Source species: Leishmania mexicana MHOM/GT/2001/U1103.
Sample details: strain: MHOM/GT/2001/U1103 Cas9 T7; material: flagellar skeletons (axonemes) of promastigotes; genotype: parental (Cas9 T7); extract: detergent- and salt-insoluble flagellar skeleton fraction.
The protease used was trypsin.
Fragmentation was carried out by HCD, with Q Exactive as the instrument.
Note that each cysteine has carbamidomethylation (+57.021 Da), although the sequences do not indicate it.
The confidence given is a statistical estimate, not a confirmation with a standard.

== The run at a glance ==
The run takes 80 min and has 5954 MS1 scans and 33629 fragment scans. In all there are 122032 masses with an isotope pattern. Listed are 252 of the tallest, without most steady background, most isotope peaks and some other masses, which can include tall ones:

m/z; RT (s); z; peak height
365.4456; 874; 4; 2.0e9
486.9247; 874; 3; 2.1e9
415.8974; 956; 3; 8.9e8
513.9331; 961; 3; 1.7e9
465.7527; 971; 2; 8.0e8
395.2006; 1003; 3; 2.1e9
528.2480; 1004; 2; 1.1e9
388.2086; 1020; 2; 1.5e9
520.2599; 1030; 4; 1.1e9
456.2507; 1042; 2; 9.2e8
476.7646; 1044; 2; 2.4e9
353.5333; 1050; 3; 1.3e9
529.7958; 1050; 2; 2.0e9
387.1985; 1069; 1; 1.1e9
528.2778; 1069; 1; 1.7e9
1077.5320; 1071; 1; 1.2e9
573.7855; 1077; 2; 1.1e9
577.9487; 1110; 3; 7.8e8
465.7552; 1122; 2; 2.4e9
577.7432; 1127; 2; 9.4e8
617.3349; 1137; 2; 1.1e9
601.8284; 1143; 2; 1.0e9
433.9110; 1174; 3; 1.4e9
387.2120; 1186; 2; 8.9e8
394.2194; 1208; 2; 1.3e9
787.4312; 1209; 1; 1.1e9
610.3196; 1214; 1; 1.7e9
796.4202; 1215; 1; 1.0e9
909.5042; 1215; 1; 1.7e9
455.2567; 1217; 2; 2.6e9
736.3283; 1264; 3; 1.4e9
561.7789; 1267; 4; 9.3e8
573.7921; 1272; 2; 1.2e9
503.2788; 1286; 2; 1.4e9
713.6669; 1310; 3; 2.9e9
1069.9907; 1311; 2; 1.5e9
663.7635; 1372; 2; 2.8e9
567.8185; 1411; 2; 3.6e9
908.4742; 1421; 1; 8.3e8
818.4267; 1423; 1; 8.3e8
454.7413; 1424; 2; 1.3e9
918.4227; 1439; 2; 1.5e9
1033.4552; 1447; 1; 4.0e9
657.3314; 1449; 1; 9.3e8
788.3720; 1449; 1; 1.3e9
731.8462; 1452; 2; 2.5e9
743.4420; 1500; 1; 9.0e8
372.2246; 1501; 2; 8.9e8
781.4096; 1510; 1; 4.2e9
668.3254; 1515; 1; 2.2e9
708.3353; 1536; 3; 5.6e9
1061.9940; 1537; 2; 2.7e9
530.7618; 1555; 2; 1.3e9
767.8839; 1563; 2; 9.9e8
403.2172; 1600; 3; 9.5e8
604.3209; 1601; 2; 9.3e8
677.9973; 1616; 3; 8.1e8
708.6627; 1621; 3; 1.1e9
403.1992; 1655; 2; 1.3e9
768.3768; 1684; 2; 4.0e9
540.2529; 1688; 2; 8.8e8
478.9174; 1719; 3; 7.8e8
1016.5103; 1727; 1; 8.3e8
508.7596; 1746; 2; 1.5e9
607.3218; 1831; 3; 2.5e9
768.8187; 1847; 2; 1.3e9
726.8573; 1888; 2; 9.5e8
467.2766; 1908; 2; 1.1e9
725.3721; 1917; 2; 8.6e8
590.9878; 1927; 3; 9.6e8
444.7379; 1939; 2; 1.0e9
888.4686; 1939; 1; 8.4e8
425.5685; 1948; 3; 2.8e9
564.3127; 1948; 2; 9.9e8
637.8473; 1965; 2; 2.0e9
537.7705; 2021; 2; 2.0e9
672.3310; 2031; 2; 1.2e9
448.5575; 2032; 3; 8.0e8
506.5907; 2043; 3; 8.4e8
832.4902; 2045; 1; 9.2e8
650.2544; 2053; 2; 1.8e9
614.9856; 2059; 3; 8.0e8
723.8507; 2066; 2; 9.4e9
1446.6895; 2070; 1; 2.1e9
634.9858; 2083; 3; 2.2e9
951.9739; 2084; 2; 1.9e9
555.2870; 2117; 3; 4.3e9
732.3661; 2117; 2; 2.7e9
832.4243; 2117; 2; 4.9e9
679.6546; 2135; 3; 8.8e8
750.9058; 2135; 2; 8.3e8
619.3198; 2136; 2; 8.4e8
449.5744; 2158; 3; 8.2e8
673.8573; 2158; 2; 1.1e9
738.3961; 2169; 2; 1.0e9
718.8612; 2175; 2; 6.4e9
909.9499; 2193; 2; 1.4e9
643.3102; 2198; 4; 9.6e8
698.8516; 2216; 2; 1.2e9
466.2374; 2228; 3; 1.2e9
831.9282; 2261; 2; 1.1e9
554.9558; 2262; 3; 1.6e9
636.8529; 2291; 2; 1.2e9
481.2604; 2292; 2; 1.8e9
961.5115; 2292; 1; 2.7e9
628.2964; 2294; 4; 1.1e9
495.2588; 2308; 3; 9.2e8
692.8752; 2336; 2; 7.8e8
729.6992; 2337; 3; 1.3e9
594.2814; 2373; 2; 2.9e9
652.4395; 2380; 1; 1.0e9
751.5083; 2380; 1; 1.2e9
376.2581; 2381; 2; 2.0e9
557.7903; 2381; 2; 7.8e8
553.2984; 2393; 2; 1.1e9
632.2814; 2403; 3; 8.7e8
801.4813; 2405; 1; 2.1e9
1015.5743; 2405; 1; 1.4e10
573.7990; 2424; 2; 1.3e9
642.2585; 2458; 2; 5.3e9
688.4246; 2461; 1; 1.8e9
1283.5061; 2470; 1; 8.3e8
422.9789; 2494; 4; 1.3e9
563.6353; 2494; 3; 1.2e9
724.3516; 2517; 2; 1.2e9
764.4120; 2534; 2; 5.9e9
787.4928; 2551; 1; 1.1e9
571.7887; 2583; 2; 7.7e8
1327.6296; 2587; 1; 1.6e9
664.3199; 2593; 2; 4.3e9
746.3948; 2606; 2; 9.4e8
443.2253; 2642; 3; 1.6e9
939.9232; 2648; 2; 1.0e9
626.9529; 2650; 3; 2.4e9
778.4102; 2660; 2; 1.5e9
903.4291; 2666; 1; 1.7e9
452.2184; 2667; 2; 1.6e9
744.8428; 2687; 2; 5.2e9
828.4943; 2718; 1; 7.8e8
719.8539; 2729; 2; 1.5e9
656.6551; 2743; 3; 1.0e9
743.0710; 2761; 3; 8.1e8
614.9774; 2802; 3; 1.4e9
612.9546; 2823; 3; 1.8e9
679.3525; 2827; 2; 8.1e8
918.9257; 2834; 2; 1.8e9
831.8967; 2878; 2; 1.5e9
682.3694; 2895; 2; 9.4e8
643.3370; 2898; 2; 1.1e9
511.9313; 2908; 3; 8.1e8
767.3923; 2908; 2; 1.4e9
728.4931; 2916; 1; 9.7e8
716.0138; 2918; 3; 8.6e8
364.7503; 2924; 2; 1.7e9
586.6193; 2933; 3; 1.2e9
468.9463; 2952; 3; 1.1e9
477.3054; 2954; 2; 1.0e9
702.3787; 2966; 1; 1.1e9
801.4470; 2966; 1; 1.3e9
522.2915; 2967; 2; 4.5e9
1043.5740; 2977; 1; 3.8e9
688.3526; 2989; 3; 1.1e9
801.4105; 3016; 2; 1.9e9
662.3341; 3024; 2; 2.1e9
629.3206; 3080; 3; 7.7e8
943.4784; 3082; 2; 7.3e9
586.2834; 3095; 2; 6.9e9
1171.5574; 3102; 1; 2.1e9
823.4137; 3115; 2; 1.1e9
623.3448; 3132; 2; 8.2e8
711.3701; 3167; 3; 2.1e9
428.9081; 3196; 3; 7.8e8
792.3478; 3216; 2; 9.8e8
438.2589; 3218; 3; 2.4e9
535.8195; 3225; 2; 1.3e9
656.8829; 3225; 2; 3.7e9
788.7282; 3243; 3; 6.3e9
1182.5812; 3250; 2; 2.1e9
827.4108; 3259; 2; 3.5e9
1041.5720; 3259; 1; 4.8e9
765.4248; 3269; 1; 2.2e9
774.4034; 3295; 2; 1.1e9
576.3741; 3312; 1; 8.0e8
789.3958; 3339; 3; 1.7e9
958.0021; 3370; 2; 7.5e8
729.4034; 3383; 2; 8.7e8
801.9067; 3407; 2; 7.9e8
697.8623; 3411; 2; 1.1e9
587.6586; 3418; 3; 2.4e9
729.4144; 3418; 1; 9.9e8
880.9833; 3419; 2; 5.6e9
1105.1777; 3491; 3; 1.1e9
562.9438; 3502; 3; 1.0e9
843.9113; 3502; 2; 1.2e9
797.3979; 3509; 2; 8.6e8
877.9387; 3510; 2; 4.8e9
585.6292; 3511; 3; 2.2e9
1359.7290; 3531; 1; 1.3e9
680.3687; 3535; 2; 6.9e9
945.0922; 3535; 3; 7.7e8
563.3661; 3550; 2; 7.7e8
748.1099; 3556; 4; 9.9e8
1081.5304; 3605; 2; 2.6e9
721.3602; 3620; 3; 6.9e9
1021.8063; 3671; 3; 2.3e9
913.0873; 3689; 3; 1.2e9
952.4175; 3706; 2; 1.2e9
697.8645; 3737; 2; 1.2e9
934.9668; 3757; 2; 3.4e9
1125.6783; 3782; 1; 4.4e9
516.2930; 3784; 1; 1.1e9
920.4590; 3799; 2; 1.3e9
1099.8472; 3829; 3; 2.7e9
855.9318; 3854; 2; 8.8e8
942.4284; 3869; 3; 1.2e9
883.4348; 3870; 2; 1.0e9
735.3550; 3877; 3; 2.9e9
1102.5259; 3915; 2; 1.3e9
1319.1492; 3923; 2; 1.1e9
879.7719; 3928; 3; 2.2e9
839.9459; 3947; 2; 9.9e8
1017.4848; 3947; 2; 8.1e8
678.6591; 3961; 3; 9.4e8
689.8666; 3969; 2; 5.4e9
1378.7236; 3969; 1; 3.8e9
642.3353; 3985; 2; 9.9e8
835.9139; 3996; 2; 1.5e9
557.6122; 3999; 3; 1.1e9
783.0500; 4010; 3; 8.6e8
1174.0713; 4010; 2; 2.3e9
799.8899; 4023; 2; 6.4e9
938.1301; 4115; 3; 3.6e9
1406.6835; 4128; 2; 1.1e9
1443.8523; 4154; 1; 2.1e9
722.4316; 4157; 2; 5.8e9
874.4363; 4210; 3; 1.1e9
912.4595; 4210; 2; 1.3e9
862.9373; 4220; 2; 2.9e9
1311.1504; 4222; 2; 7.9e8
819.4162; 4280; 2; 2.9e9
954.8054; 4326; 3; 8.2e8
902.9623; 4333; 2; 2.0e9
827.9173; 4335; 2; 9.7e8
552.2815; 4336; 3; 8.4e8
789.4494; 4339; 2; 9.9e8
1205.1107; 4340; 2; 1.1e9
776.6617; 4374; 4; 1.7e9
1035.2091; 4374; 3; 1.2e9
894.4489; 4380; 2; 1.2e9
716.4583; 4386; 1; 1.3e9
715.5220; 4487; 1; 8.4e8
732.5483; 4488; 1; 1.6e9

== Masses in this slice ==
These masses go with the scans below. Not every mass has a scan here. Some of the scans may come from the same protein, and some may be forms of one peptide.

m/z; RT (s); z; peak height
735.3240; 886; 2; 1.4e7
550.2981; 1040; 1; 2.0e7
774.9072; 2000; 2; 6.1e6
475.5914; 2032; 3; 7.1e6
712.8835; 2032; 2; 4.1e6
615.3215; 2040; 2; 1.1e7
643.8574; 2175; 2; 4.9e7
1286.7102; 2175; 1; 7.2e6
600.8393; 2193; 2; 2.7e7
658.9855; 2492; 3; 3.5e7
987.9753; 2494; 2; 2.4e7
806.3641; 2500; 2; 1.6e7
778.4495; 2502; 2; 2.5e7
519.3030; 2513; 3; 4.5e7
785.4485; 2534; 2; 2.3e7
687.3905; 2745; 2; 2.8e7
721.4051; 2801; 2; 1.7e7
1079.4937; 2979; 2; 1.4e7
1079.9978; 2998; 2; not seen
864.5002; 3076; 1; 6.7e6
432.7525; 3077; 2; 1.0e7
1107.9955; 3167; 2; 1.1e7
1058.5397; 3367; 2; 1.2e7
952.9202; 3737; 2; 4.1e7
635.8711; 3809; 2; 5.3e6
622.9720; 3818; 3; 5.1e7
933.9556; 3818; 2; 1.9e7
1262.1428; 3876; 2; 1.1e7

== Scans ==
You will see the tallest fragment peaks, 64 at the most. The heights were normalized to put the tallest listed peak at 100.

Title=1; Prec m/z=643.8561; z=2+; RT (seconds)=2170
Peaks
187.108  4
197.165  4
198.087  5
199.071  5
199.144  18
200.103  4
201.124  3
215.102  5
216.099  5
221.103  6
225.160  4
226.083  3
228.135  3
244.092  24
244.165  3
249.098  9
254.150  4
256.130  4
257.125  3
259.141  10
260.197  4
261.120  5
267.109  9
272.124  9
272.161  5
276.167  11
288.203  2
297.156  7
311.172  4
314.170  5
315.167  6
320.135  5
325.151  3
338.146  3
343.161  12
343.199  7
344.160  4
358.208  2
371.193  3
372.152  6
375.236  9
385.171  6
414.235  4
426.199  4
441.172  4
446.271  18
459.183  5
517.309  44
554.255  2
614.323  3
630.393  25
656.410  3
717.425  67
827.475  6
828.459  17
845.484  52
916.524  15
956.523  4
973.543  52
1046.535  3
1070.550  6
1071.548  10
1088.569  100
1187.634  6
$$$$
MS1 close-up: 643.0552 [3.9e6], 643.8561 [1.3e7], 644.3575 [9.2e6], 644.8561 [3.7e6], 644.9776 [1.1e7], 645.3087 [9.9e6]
Possible sequences:
  VVDGAQSIAAVTR	very high
From: Adenylate kinase (LMXM_23_1690, E9AWG6)
Ion assignments:
1088.57,y11
717.43,y7
845.48,y8
973.54,y10
517.31,y5
630.39,y6
244.09,int. DGA
199.14,b2
446.27,y4
828.46,y8-17
916.52,y9
343.16,int. VDGA
276.17,y2
259.14,y2-17
1071.55,y11-17
272.12,int. VDG
375.24,y3
343.20,a4
1187.63,y12
1070.55,y11-18
827.48,y8-18
372.15,int. DGAQ
215.10,int. VD
314.17,b3
198.09,int. QS-18
272.16,int. SIA
216.10,int. QS
956.52,y10-17
187.11,int. VD-28
254.15,int. SIA-18
200.10,int. AQ
371.19,b4
201.12,int. SI
257.13,int. GAQ
358.21,y3-17

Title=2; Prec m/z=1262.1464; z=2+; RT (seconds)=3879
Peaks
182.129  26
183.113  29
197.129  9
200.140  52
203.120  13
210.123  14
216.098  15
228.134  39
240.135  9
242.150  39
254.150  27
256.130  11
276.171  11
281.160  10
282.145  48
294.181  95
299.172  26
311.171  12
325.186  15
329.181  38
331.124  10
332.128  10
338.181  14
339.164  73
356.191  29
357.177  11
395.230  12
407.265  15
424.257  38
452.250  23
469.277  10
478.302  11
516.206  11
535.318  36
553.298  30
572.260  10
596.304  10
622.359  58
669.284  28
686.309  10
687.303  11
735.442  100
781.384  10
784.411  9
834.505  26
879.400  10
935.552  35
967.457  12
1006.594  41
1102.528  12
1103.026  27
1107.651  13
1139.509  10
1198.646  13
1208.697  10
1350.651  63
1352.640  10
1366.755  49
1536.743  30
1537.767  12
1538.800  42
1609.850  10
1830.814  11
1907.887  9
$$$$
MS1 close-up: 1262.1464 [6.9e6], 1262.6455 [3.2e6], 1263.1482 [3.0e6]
Possible sequences:
  QVAGLTNDNAGDGTTTATVLSGAIFK isolated at M+1	very high
From: Chaperonin HSP60, mitochondrial,putative (LMXM_31_1850, E9B2W2)
Ion assignments:
735.44,y7
294.18,y2
339.16,b4-17
622.36,y6
200.14,a2
1366.76,y14
282.15,b3-17
1538.80,y16
1006.59,y10
228.13,b2
242.15,int. AGL
329.18,int. LTN
535.32,y5
935.55,y9
553.30,b6-17
356.19,b4
299.17,b3
834.51,y8
452.25,b5-17
407.27,y3
216.10,int. TN
210.12,b2-18
338.18,b4-18
1107.65,y11
967.46,b10-17
311.17,int. LTN-18
478.30,y4
276.17,y2-18
469.28,b5
1609.85,y17
1139.51,b12-17
331.12,int. TND
1208.70,y12
281.16,b3-18
781.38,b8-18

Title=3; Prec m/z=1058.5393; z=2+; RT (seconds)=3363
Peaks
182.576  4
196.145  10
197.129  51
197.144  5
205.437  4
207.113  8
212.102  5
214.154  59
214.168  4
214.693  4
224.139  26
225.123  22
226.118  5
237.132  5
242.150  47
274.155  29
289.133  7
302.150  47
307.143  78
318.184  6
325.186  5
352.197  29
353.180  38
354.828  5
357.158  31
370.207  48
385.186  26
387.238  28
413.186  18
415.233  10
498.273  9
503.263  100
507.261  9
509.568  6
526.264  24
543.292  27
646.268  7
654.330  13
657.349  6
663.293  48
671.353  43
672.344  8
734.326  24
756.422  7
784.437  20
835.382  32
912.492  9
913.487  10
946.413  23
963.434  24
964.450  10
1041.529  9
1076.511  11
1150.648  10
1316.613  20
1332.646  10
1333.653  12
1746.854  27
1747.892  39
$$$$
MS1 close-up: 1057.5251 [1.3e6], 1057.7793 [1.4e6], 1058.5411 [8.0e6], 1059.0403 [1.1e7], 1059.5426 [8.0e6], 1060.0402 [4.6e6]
Possible sequences:
  QLQPGFIQQIQTACPVCK	very high
From: Heat shock protein DNAJ (LMXM_27_2400, E9AZE9)
Ion assignments:
503.26,y4
307.14,y2
214.15,a2
197.13,int. PV
663.29,y5
370.21,b3
302.15,int. PGF
242.15,b2
671.35,b6
353.18,b3-17
835.38,y7
357.16,int. CPV
352.20,b3-18
1746.85,y15
543.29,int. PGFIQ
224.14,b2-18
963.43,y8
734.33,y6
946.41,y8-17
225.12,b2-17
784.44,b7
654.33,b6-17
1333.65,y11+i
1076.51,y9
1332.65,y11
415.23,int. PGFI
913.49,b8+i
507.26,b5-17
912.49,b8
289.13,y2-18
646.27,y5-17
226.12,int. QP

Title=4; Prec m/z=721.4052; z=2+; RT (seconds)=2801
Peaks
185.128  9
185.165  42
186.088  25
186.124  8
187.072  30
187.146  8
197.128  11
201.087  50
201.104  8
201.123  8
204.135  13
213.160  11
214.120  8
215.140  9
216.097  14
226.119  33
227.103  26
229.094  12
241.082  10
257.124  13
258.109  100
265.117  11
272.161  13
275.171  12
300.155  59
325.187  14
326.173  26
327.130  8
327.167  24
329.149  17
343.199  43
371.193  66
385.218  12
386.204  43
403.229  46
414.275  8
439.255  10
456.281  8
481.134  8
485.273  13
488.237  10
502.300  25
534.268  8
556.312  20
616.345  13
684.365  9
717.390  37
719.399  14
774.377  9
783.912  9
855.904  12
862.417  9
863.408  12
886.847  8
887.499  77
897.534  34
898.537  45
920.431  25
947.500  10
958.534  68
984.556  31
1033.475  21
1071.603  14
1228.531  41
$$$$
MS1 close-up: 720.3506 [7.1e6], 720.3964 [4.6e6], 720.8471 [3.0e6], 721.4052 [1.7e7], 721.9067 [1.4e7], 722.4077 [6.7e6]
Possible sequences:
  LGEAIAGLTNVQAGK	very high
From: C2 domain-containing protein (LMXM_36_4330, E9ATL7)
Ion assignments:
258.11,int. GEA
887.50,y9
958.53,y10
371.19,b4
300.16,b3
403.23,y4
343.20,a4
386.20,y4-17
717.39,y7
502.30,y5
1071.60,y11
616.35,y6
485.27,y5-17
204.14,y2
257.12,int. QAG
272.16,a3
275.17,y3
385.22,y4-18
186.12,y2-18

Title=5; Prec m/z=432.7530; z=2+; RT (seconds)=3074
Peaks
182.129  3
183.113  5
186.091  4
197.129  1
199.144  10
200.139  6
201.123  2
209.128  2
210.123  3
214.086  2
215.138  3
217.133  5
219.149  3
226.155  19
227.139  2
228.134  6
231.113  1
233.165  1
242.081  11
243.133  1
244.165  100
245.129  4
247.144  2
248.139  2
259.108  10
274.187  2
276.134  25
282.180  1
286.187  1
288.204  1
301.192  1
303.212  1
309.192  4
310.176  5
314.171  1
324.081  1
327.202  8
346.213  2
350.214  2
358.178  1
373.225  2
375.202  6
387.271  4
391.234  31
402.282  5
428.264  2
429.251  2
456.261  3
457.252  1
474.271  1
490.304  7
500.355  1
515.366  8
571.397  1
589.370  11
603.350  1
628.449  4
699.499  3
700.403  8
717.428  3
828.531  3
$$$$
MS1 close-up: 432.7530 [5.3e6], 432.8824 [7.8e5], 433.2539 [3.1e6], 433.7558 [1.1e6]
Possible sequences:
  FQVVFPK	very high
From: Heat shock protein DNAJ (LMXM_27_2400, E9AZE9)
Ion assignments:
244.17,y2
391.23,y3
276.13,b2
226.16,y2-18
589.37,y5
259.11,b2-17
199.14,int. VV
700.40,y6-17
327.20,int. QVV
490.30,y4
375.20,b3
200.14,int. QV-28
228.13,int. QV
217.13,int. FP-28
245.13,int. FP
456.26,b4-18
219.15,int. VF-28
717.43,y6
373.23,y3-18
227.14,y2-17
346.21,int. VVF
248.14,a2
247.14,int. VF
474.27,b4
358.18,b3-17
Probably co-isolated: NNELEALLVRK [z=3] - y2 303.21, y3 402.28, y4 515.37, y5 628.45, y7 828.53

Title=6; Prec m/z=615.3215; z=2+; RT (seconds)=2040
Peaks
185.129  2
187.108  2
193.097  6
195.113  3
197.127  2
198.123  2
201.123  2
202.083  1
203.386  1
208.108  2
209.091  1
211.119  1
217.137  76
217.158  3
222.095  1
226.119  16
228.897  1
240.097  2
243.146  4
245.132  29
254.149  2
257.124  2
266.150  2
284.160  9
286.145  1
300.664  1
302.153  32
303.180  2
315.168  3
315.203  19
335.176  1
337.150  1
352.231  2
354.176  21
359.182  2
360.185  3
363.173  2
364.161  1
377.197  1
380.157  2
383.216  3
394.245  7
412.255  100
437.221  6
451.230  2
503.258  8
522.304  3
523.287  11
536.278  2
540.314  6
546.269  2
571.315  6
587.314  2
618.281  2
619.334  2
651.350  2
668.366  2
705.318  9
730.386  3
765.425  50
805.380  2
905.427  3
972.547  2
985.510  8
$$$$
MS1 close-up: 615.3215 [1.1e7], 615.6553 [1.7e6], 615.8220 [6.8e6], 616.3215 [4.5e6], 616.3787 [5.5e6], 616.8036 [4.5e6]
Possible sequences:
  MLGYPQQPPAK	very high
From: Heat shock protein DNAJ (LMXM_27_2400, E9AZE9)
Ion assignments:
412.26,y4
217.14,a2
765.43,y7
302.15,b3
245.13,b2
354.18,int. PQQ
315.20,y3
226.12,int. PQ
523.29,y5-17
985.51,y9
394.25,y4-18
540.31,y5
383.22,y7^2
195.11,int. PP
451.23,int. PQQP
668.37,y6
201.12,y2-17
266.15,int. PPA
257.12,int. QQ
198.12,int. PQ-28
651.35,y6-17

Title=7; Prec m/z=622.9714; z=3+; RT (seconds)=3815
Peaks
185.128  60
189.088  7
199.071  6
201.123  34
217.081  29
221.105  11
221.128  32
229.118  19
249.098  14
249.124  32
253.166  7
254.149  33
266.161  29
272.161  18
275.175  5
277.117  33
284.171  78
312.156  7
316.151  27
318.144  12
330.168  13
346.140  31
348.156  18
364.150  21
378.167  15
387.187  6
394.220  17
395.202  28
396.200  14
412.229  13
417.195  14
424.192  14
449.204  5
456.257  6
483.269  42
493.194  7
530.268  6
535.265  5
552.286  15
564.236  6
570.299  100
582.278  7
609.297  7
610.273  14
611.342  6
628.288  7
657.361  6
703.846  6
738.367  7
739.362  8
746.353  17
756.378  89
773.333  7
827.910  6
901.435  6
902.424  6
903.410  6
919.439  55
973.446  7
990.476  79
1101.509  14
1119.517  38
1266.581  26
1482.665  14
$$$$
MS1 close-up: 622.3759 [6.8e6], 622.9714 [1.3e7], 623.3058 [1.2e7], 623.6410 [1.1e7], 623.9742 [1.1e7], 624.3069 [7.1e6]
Possible sequences:
  LASLDTFEAYWSAQHK	very high
From: Adenylate kinase (LMXM_23_1690, E9AWG6)
Ion assignments:
570.30,y5
756.38,y6
990.48,y8
284.17,y2
185.13,b2
919.44,y7
483.27,y4
1119.52,y9
201.12,int. SL
254.15,b3-18
277.12,int. FE
249.12,int. TF
221.13,int. TF-28
346.14,int. DTF-18
266.16,y2-18
217.08,int. DT
395.20,y3-17
316.15,int. SLD
1266.58,y10
364.15,int. DTF
229.12,int. LD
272.16,b3
348.16,int. FEA
394.22,y3-18
552.29,y5-18
378.17,int. TFE
1101.51,y9-18
424.19,int. SAQH
1482.67,y12
417.20,int. SLDT
412.23,y3
330.17,int. LDT
493.19,int. DTFE
973.45,y8-17
312.16,int. LDT-18
189.09,int. DT-28
738.37,y6-18
387.19,int. ASLD
199.07,int. DT-18
902.42,y7-17
901.44,y7-18
449.20,int. TFEA

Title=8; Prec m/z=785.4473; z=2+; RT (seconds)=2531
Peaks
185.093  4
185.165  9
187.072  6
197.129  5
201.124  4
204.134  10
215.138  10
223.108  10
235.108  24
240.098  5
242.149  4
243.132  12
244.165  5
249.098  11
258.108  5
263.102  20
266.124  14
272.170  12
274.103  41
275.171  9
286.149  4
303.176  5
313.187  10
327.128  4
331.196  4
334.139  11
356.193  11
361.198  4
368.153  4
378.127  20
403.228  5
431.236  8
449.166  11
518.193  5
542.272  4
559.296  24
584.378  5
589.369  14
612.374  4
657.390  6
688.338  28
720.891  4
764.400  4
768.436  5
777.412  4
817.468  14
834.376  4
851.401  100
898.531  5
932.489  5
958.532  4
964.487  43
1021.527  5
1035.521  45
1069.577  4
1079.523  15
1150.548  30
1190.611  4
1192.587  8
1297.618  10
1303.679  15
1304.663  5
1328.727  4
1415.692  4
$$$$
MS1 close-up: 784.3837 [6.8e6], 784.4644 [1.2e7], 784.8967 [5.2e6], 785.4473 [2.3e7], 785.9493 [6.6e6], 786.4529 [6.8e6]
Possible sequences:
  KLGEAIAGLTNVQAGK	low
From: C2 domain-containing protein (LMXM_36_4330, E9ATL7), if the peptide is right
Ion assignments:
204.13,y2
275.17,y3
403.23,y4
584.38,a6
612.37,b6
958.53,y10
1328.73,y14
Probably co-isolated: SADFDAIYEQQQR [z=2] - b3 274.10, y2 303.18, y3 431.24, y4 559.30, y5 688.34, y6 851.40, y7 964.49, y8 1035.52, y9 1150.55, y10 1297.62

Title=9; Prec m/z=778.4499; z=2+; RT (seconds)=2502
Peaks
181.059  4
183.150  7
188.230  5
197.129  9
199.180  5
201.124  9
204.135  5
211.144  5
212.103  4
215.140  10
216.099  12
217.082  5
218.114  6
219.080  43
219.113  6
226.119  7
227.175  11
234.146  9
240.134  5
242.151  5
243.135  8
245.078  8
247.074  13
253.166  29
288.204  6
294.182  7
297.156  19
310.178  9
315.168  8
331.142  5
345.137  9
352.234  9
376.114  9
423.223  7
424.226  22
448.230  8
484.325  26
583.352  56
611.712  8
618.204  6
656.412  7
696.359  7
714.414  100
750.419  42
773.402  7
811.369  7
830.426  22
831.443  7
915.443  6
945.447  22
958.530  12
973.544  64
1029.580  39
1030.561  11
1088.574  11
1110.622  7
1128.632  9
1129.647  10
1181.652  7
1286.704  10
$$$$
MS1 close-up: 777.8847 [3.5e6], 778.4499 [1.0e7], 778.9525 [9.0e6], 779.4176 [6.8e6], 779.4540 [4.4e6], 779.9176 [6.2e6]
Relative to scan 1, this peptide measures about 269.19 Da heavier. Recurring here: scan 1's y10 and y11. Shifted by that mass: that scan's b3 to 583.35 (b5 here).
Possible sequences:
  LRVVDGAQSIAAVTR	high
From: Adenylate kinase (LMXM_23_1690, E9AWG6)
Ion assignments:
973.54,y10
583.35,b5
253.17,b2-17
1088.57,y11
1286.70,y13
352.23,b3-17
1181.65,b12
1110.62,b11
242.15,int. AAV

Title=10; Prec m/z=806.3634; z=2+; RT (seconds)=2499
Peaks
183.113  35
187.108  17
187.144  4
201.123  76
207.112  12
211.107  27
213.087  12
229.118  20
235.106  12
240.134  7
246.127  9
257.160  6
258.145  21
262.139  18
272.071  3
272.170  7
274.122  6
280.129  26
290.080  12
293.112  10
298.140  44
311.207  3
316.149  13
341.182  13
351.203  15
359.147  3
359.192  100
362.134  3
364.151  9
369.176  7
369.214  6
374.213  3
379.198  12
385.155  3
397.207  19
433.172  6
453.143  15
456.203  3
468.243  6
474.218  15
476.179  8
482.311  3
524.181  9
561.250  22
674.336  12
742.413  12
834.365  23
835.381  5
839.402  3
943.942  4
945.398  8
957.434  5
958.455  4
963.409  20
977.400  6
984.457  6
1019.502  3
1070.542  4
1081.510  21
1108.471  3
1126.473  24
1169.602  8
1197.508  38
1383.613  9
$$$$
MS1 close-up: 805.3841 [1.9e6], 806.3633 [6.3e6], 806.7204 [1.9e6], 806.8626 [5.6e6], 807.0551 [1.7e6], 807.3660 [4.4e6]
Possible sequences:
  EVSVAYECLSDPDK	very high
From: Heat shock protein DNAJ (LMXM_27_2400, E9AZE9)
Ion assignments:
359.19,y3
201.12,a2
298.14,b3-18
1197.51,y10
211.11,b2-18
1126.47,y9
834.37,y7
561.25,y5
258.15,int. SVA
229.12,b2
963.41,y8
397.21,b4-18
262.14,y2
187.11,int. VS
474.22,y4
453.14,int. YEC
316.15,b3
341.18,y3-18
213.09,int. DP
207.11,int. AY-28
290.08,int. EC
674.34,y6
235.11,int. AY
293.11,int. YE
1383.61,y12
364.15,int. AYE
524.18,int. AYEC
246.13,int. CL-28
476.18,int. CLSD
945.40,y8-18
240.13,int. SVA-18
274.12,int. CL
468.24,b5-18
272.07,int. EC-18
1108.47,y9-18

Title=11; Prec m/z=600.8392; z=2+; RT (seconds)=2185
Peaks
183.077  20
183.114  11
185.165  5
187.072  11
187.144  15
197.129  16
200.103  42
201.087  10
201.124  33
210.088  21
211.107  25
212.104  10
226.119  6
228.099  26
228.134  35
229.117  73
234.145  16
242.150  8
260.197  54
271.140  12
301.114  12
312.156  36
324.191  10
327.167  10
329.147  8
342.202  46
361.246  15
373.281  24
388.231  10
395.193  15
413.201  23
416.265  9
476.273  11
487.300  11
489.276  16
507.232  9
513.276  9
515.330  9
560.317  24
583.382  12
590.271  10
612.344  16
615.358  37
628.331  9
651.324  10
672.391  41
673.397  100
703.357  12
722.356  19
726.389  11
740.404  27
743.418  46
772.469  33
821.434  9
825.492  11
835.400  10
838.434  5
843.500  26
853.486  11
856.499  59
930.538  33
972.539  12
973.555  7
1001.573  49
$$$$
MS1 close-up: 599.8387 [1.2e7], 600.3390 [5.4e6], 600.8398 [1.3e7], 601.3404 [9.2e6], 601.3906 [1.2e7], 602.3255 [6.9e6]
Possible sequences:
  AQASAVLAGVSAR	very high
From: GPI mannosyltransferase 2 (LMXM_18_0960, E9ARN3)
Ion assignments:
673.40,y7
1001.57,y11
200.10,b2
228.13,int. AGV
772.47,y8
930.54,y10
843.50,y9
560.32,y6
183.08,b2-17
489.28,y5
271.14,b3
825.49,y9-18
242.15,int. LAG

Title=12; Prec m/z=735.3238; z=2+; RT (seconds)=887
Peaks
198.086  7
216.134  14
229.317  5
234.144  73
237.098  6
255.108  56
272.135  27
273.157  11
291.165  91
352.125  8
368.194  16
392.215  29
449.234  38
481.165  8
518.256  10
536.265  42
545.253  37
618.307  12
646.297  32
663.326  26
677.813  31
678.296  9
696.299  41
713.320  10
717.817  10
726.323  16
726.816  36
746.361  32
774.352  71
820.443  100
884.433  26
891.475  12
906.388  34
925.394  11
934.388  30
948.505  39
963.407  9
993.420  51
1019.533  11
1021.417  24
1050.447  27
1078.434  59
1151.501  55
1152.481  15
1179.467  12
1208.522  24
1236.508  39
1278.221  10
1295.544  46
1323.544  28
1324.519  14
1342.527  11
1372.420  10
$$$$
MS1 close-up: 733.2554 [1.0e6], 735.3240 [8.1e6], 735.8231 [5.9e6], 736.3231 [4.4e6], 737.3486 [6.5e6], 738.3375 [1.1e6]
Possible sequences:
  DRLCTQCSGTGSK	high
From: Heat shock protein DNAJ (LMXM_27_2400, E9AZE9)
Ion assignments:
291.17,y3
234.14,y2
774.35,b6
1078.43,b9
255.11,b2-17
993.42,a8
1295.54,a12
536.27,y6
696.30,y7
1236.51,b11
449.23,y5
545.25,b4
726.82,prec-17^2
906.39,a7
746.36,a6
646.30,b5
677.81,y12^2
934.39,b7
392.22,y4
1323.54,b12
1050.45,a9
272.14,b2
1021.42,b8
368.19,b3-17
726.32,prec-18^2
216.13,y2-18
925.39,y9
273.16,y3-18
518.26,y6-18
678.30,y7-18

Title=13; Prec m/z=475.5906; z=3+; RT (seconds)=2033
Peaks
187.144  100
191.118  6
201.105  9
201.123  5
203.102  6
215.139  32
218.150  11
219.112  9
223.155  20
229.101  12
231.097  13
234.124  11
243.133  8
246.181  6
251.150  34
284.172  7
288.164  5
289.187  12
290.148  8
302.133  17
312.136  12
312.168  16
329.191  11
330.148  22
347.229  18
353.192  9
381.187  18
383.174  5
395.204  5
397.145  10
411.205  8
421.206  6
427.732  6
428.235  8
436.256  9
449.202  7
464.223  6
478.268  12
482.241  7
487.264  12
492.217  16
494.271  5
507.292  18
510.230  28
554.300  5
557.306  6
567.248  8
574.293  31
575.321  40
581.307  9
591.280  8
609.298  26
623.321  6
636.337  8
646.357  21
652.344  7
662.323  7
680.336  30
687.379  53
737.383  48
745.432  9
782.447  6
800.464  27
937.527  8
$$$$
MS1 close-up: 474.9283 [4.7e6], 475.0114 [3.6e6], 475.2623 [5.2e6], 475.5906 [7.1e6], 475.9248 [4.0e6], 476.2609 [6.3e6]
Possible sequences:
  LHSGDVAVAPMTVK	very high
From: C2 domain-containing protein (LMXM_36_4330, E9ATL7)
Ion assignments:
575.32,y5
251.15,b2
680.34,b7
510.23,b5
609.30,b6
330.15,int. PMT
646.36,y6
223.16,a2
347.23,y3
492.22,b5-18
478.27,y4
312.14,int. PMT-18
397.15,int. HSGD
581.31,a6
745.43,y7
662.32,b7-18
652.34,a7
246.18,y2
557.31,y5-18
288.16,y5^2
395.20,b4
Probably co-isolated: TITEAFAAK [z=2] - b2 215.14, y2 218.15, y3 289.19, y4 436.26, y5 507.29, y6 636.34, y7 737.38

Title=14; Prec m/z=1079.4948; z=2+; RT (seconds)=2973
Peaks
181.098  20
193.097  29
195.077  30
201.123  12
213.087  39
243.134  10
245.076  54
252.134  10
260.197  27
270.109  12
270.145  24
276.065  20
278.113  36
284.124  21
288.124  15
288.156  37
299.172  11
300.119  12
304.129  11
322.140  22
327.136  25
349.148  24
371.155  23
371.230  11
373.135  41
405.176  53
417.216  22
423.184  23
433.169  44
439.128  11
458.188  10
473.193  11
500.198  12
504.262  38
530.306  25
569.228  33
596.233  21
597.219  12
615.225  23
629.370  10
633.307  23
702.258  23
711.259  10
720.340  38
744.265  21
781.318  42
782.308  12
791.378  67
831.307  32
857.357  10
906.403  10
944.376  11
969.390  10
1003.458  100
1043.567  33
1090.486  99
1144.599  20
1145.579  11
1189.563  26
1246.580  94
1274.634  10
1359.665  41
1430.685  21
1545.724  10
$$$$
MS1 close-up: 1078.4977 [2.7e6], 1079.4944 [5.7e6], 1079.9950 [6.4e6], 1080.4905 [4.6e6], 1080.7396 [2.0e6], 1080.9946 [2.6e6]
Possible sequences:
  ETGYYNALGVSPDASEDEIK	very high
From: Heat shock protein DNAJ (LMXM_27_2400, E9AZE9)
Ion assignments:
1003.46,y9
1090.49,y10
1246.58,y12
791.38,y7
245.08,int. ED
433.17,b4-18
781.32,b7-18
1359.67,y13
213.09,b2-18
720.34,y6
504.26,y4
278.11,int. YN
260.20,y2
1189.56,y11
327.14,int. YY
349.15,int. YNA
371.16,int. SPDA
615.23,int. PDASED
633.31,y5
322.14,int. TGY
284.12,int. PDA
1430.69,y14
596.23,b5-18
288.12,b3
300.12,int. SPD
782.31,b7-17
270.11,b3-18
500.20,int. PDASE
371.23,y3-18
304.13,int. TGY-18
299.17,int. NAL
906.40,y8
243.13,int. EI
711.26,b6-17

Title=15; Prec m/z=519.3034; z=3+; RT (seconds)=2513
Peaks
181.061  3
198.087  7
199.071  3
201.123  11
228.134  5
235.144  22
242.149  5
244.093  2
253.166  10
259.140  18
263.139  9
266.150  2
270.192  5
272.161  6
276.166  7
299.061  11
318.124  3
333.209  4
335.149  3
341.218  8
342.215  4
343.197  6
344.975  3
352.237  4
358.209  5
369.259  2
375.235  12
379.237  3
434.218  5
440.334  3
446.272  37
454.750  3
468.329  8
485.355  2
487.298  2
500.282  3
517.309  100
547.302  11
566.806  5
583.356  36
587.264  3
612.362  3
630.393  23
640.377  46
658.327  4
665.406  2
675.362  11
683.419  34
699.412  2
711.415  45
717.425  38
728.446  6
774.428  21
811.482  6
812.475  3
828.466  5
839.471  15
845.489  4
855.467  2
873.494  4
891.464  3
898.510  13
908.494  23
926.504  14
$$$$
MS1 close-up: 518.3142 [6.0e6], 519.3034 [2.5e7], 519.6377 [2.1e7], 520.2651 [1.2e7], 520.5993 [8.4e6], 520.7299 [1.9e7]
Relative to scan 1, this peptide measures about 269.19 Da heavier. Recurring here: scan 1's y2, y3, y4, y5, y6, y7 and y8. Shifted by that mass: scan 1's b2 to 468.33 (b4 here), b3 to 583.36 (b5 here), b4 to 640.38 (b6 here).
Possible sequences:
  LRVVDGAQSIAAVTR	very high
From: Adenylate kinase (LMXM_23_1690, E9AWG6)
Ion assignments:
517.31,y5
640.38,b6
711.42,b7
717.43,y7
446.27,y4
583.36,b5
683.42,a7
908.49,b9-18
630.39,y6
259.14,y2-17
839.47,b8
926.50,b9
898.51,y9-18
375.24,y3
547.30,b11-17^2
201.12,int. SI
253.17,b2-17
468.33,b4
276.17,y2
811.48,a8
343.20,int. SIAA
272.16,int. SIA
358.21,y3-17
270.19,b2
242.15,int. AAV
845.49,y8
352.24,b3-17
454.75,b9-18^2
440.33,a4
500.28,y5-17
369.26,b3
244.09,int. DGA
699.41,y7-18

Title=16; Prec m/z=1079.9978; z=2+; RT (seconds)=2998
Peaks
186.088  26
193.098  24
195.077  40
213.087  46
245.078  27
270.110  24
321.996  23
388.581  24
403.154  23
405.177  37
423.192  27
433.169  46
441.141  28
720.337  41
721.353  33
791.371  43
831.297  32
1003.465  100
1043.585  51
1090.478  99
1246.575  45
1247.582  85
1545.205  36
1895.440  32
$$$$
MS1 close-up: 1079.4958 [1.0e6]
Possible sequences:
  ETGYYNALGVSPDASEDEIK isolated at M+1	high
From: Heat shock protein DNAJ (LMXM_27_2400, E9AZE9)
Ion assignments:
1003.47,y9
1090.48,y10
1247.58,y12+i
213.09,b2-18
433.17,b4-18
1246.58,y12
791.37,y7
720.34,y6
245.08,int. ED
186.09,int. NA
270.11,b3-18

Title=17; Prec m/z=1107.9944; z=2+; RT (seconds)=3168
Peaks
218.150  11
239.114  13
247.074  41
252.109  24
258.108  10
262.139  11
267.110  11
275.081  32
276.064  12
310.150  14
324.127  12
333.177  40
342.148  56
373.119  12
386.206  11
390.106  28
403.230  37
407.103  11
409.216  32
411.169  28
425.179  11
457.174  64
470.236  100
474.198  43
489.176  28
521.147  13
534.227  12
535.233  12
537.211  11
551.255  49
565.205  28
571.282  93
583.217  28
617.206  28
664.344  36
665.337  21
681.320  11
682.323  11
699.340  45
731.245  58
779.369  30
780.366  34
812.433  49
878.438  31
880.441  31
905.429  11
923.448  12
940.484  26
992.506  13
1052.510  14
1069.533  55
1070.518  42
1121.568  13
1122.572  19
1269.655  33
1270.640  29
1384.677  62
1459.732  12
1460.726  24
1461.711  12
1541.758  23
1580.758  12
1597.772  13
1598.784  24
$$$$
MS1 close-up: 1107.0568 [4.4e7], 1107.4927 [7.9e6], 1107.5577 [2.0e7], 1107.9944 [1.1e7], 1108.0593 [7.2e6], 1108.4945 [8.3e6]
Possible sequences: not identified

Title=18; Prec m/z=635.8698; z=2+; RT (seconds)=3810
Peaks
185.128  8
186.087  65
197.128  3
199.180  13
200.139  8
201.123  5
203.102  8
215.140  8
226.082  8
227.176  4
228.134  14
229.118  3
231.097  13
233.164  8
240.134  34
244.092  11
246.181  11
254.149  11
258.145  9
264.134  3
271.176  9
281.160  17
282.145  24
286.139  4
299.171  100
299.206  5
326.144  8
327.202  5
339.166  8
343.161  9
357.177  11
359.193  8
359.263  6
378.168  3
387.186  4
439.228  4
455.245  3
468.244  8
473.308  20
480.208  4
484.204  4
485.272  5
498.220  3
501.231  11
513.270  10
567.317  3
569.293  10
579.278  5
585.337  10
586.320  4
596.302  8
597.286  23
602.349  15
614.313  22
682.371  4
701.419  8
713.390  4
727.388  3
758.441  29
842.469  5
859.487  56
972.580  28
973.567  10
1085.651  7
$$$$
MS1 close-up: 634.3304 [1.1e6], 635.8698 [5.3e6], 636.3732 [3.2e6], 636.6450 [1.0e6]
Possible sequences:
  NALLTGVENLVK	very high
From: Chaperonin HSP60, mitochondrial,putative (LMXM_31_1850, E9B2W2)
Ion assignments:
299.17,b3
186.09,b2
859.49,y8
240.13,int. TGV-18
758.44,y7
972.58,y9
282.15,b3-17
473.31,y4
281.16,b3-18
602.35,y5
228.13,int. NL
199.18,int. LL-28
246.18,y2
357.18,int. ENL
244.09,int. EN
271.18,a3
258.15,int. TGV
343.16,int. VEN
226.08,int. EN-18
185.13,int. AL
200.14,int. NL-28
339.17,int. ENL-18
701.42,y6
215.14,int. LT
1085.65,y10
359.26,y3
327.20,int. NLV
842.47,y8-17
201.12,int. VE-28
227.18,int. LL
286.14,int. GVE
387.19,int. TGVE
229.12,int. VE
197.13,int. LT-18

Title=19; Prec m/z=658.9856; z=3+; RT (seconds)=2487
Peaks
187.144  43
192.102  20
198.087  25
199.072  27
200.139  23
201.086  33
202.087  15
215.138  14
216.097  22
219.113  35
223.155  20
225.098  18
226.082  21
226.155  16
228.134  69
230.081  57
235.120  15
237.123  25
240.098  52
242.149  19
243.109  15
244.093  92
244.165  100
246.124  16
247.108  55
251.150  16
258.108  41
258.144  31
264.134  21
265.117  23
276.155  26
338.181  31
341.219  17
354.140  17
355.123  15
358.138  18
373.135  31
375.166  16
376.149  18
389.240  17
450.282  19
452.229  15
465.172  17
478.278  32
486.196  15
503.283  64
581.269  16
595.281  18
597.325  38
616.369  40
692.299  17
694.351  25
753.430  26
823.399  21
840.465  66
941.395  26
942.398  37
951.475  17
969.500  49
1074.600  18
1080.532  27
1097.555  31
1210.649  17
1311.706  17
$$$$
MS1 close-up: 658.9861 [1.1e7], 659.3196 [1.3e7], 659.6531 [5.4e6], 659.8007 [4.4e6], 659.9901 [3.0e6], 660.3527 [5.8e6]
Possible sequences:
  DGAEQYTLQESHINLEK	very high
From: Heat shock protein DNAJ (LMXM_27_2400, E9AZE9)
Ion assignments:
244.09,b3
840.47,y7
503.28,y4
240.10,int. GAE-18
969.50,y8
258.11,int. GAE
616.37,y5
478.28,int. HINL
373.14,b4
338.18,int. SHI
1097.56,y9
258.14,y2-18
1080.53,y9-17
753.43,y6
276.16,y2
216.10,a3
226.08,b3-18
389.24,y3
951.48,y8-18
1311.71,y11
1210.65,y10
341.22,int. INL
354.14,int. ESH
355.12,b4-18
452.23,int. SHIN

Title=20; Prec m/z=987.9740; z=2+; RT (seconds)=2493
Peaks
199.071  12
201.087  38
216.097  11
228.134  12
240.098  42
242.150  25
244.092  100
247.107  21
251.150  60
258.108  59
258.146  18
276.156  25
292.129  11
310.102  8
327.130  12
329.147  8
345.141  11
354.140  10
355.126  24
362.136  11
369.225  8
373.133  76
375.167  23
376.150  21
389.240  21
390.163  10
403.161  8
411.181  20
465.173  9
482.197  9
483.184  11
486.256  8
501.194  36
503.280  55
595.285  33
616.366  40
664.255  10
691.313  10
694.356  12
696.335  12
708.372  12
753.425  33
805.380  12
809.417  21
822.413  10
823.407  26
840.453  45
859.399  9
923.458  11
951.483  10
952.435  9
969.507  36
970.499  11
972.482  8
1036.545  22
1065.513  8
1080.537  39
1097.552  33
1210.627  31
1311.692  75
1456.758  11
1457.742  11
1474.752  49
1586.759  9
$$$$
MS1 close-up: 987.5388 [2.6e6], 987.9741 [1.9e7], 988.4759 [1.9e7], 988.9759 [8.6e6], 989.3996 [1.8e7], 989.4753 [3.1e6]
The same neutral mass as scan 19, in a different charge state and at about the same time. The peaks in common include that scan's y4, y5, y6, y7, y8, y9, y10 and y11.
Possible sequences:
  DGAEQYTLQESHINLEK	very high
From: Heat shock protein DNAJ (LMXM_27_2400, E9AZE9)
Ion assignments:
244.09,b3
373.13,b4
1311.69,y11
251.15,int. HI
258.11,int. EQ
503.28,y4
1474.75,y12
840.45,y7
240.10,int. EQ-18
616.37,y5
1080.54,y9-17
201.09,int. AE
501.19,b5
969.51,y8
1097.55,y9
753.43,y6
1210.63,y10
276.16,y2
242.15,int. LQ
355.13,b4-18
389.24,y3
258.15,y2-18
228.13,int. IN
216.10,a3
483.18,b5-18
292.13,int. QY
1456.76,y12-18
1457.74,y12-17
345.14,a4
664.26,b6
354.14,int. ESH
951.48,y8-18
482.20,int. QESH
486.26,y4-17
329.15,int. AEQ

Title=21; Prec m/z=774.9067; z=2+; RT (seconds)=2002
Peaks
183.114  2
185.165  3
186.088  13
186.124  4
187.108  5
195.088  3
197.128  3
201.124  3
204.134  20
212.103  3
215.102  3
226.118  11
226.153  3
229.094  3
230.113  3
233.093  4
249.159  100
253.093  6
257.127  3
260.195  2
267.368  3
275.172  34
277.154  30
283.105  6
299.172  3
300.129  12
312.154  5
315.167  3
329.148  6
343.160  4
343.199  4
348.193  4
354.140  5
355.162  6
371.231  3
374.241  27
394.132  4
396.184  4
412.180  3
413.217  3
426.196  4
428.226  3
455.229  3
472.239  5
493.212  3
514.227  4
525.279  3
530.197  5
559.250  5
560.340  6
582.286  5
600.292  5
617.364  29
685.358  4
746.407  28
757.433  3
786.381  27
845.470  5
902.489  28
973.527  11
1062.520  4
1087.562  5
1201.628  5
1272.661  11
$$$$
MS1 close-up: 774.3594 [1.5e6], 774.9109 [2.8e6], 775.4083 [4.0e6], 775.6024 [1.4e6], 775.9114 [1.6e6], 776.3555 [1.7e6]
Possible sequences:
  YIANNAGVEGSVVAGK	very high
From: Chaperonin HSP60, mitochondrial,putative (LMXM_31_1850, E9B2W2)
Ion assignments:
249.16,a2
275.17,y3
277.15,b2
617.36,y7
902.49,y10
746.41,y8
374.24,y4
786.38,b8-17
204.13,y2
186.09,int. AN
300.13,int. ANN
973.53,y11
1272.66,y14
560.34,y6
559.25,b5-17
1201.63,y13
845.47,y9
1087.56,y12
187.11,y2-17
186.12,y2-18
348.19,b3
343.20,int. GSVV
343.16,int. GVEG
229.09,int. NN
413.22,int. IANN
299.17,int. IAN

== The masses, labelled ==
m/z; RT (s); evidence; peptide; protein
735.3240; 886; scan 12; DRLCTQCSGTGSK; Heat shock protein DNAJ (E9AZE9)
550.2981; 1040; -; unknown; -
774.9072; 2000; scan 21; YIANNAGVEGSVVAGK; Chaperonin HSP60, mitochondrial,putative (E9B2W2)
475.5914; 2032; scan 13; LHSGDVAVAPMTVK; C2 domain-containing protein (E9ATL7)
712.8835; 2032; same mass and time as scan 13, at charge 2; LHSGDVAVAPMTVK; C2 domain-containing protein (E9ATL7)
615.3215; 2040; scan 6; MLGYPQQPPAK; Heat shock protein DNAJ (E9AZE9)
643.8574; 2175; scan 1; VVDGAQSIAAVTR; Adenylate kinase (E9AWG6)
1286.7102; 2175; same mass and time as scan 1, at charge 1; VVDGAQSIAAVTR; Adenylate kinase (E9AWG6)
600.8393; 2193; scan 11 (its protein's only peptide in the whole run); AQASAVLAGVSAR; GPI mannosyltransferase 2 (E9ARN3) (rests on one peptide)
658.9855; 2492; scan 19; DGAEQYTLQESHINLEK; Heat shock protein DNAJ (E9AZE9)
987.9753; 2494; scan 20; DGAEQYTLQESHINLEK; Heat shock protein DNAJ (E9AZE9)
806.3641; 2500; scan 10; EVSVAYECLSDPDK; Heat shock protein DNAJ (E9AZE9)
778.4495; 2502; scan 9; LRVVDGAQSIAAVTR; Adenylate kinase (E9AWG6)
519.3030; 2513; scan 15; LRVVDGAQSIAAVTR; Adenylate kinase (E9AWG6)
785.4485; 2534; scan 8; KLGEAIAGLTNVQAGK (only a guess); C2 domain-containing protein (E9ATL7), if the peptide is right
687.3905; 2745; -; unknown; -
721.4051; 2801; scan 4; LGEAIAGLTNVQAGK; C2 domain-containing protein (E9ATL7)
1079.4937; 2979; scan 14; ETGYYNALGVSPDASEDEIK; Heat shock protein DNAJ (E9AZE9)
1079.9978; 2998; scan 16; ETGYYNALGVSPDASEDEIK isolated at M+1; Heat shock protein DNAJ (E9AZE9)
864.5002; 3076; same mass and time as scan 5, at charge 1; FQVVFPK; Heat shock protein DNAJ (E9AZE9)
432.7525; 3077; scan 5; FQVVFPK; Heat shock protein DNAJ (E9AZE9)
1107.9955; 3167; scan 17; unknown; -
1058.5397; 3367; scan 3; QLQPGFIQQIQTACPVCK; Heat shock protein DNAJ (E9AZE9)
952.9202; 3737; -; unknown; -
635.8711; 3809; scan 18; NALLTGVENLVK; Chaperonin HSP60, mitochondrial,putative (E9B2W2)
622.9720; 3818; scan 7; LASLDTFEAYWSAQHK; Adenylate kinase (E9AWG6)
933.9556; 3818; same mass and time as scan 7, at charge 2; LASLDTFEAYWSAQHK; Adenylate kinase (E9AWG6)
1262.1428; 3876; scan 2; QVAGLTNDNAGDGTTTATVLSGAIFK isolated at M+1; Chaperonin HSP60, mitochondrial,putative (E9B2W2)

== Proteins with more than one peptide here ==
- Scans 1, 7, 9 and 15: 3 peptides of Adenylate kinase (LMXM_23_1690, E9AWG6). These scans cover residues 246-276 of its 285 residues.
- Scans 2, 18 and 21: 3 peptides of Chaperonin HSP60, mitochondrial,putative (LMXM_31_1850, E9B2W2). These scans cover residues 27-38, 89-114 and 471-486 of its 594 residues.
- Scans 3, 5, 6, 10, 12, 14, 16, 19 and 20: 7 peptides of Heat shock protein DNAJ (LMXM_27_2400, E9AZE9). These scans cover residues 4-23, 49-62, 130-142, 164-181, 326-332 and 345-372 of its 396 residues.
- Scans 4 and 13: 2 peptides of C2 domain-containing protein (LMXM_36_4330, E9ATL7). These scans cover residues 530-544 and 823-836 of its 1626 residues. Scan 8 may belong here too.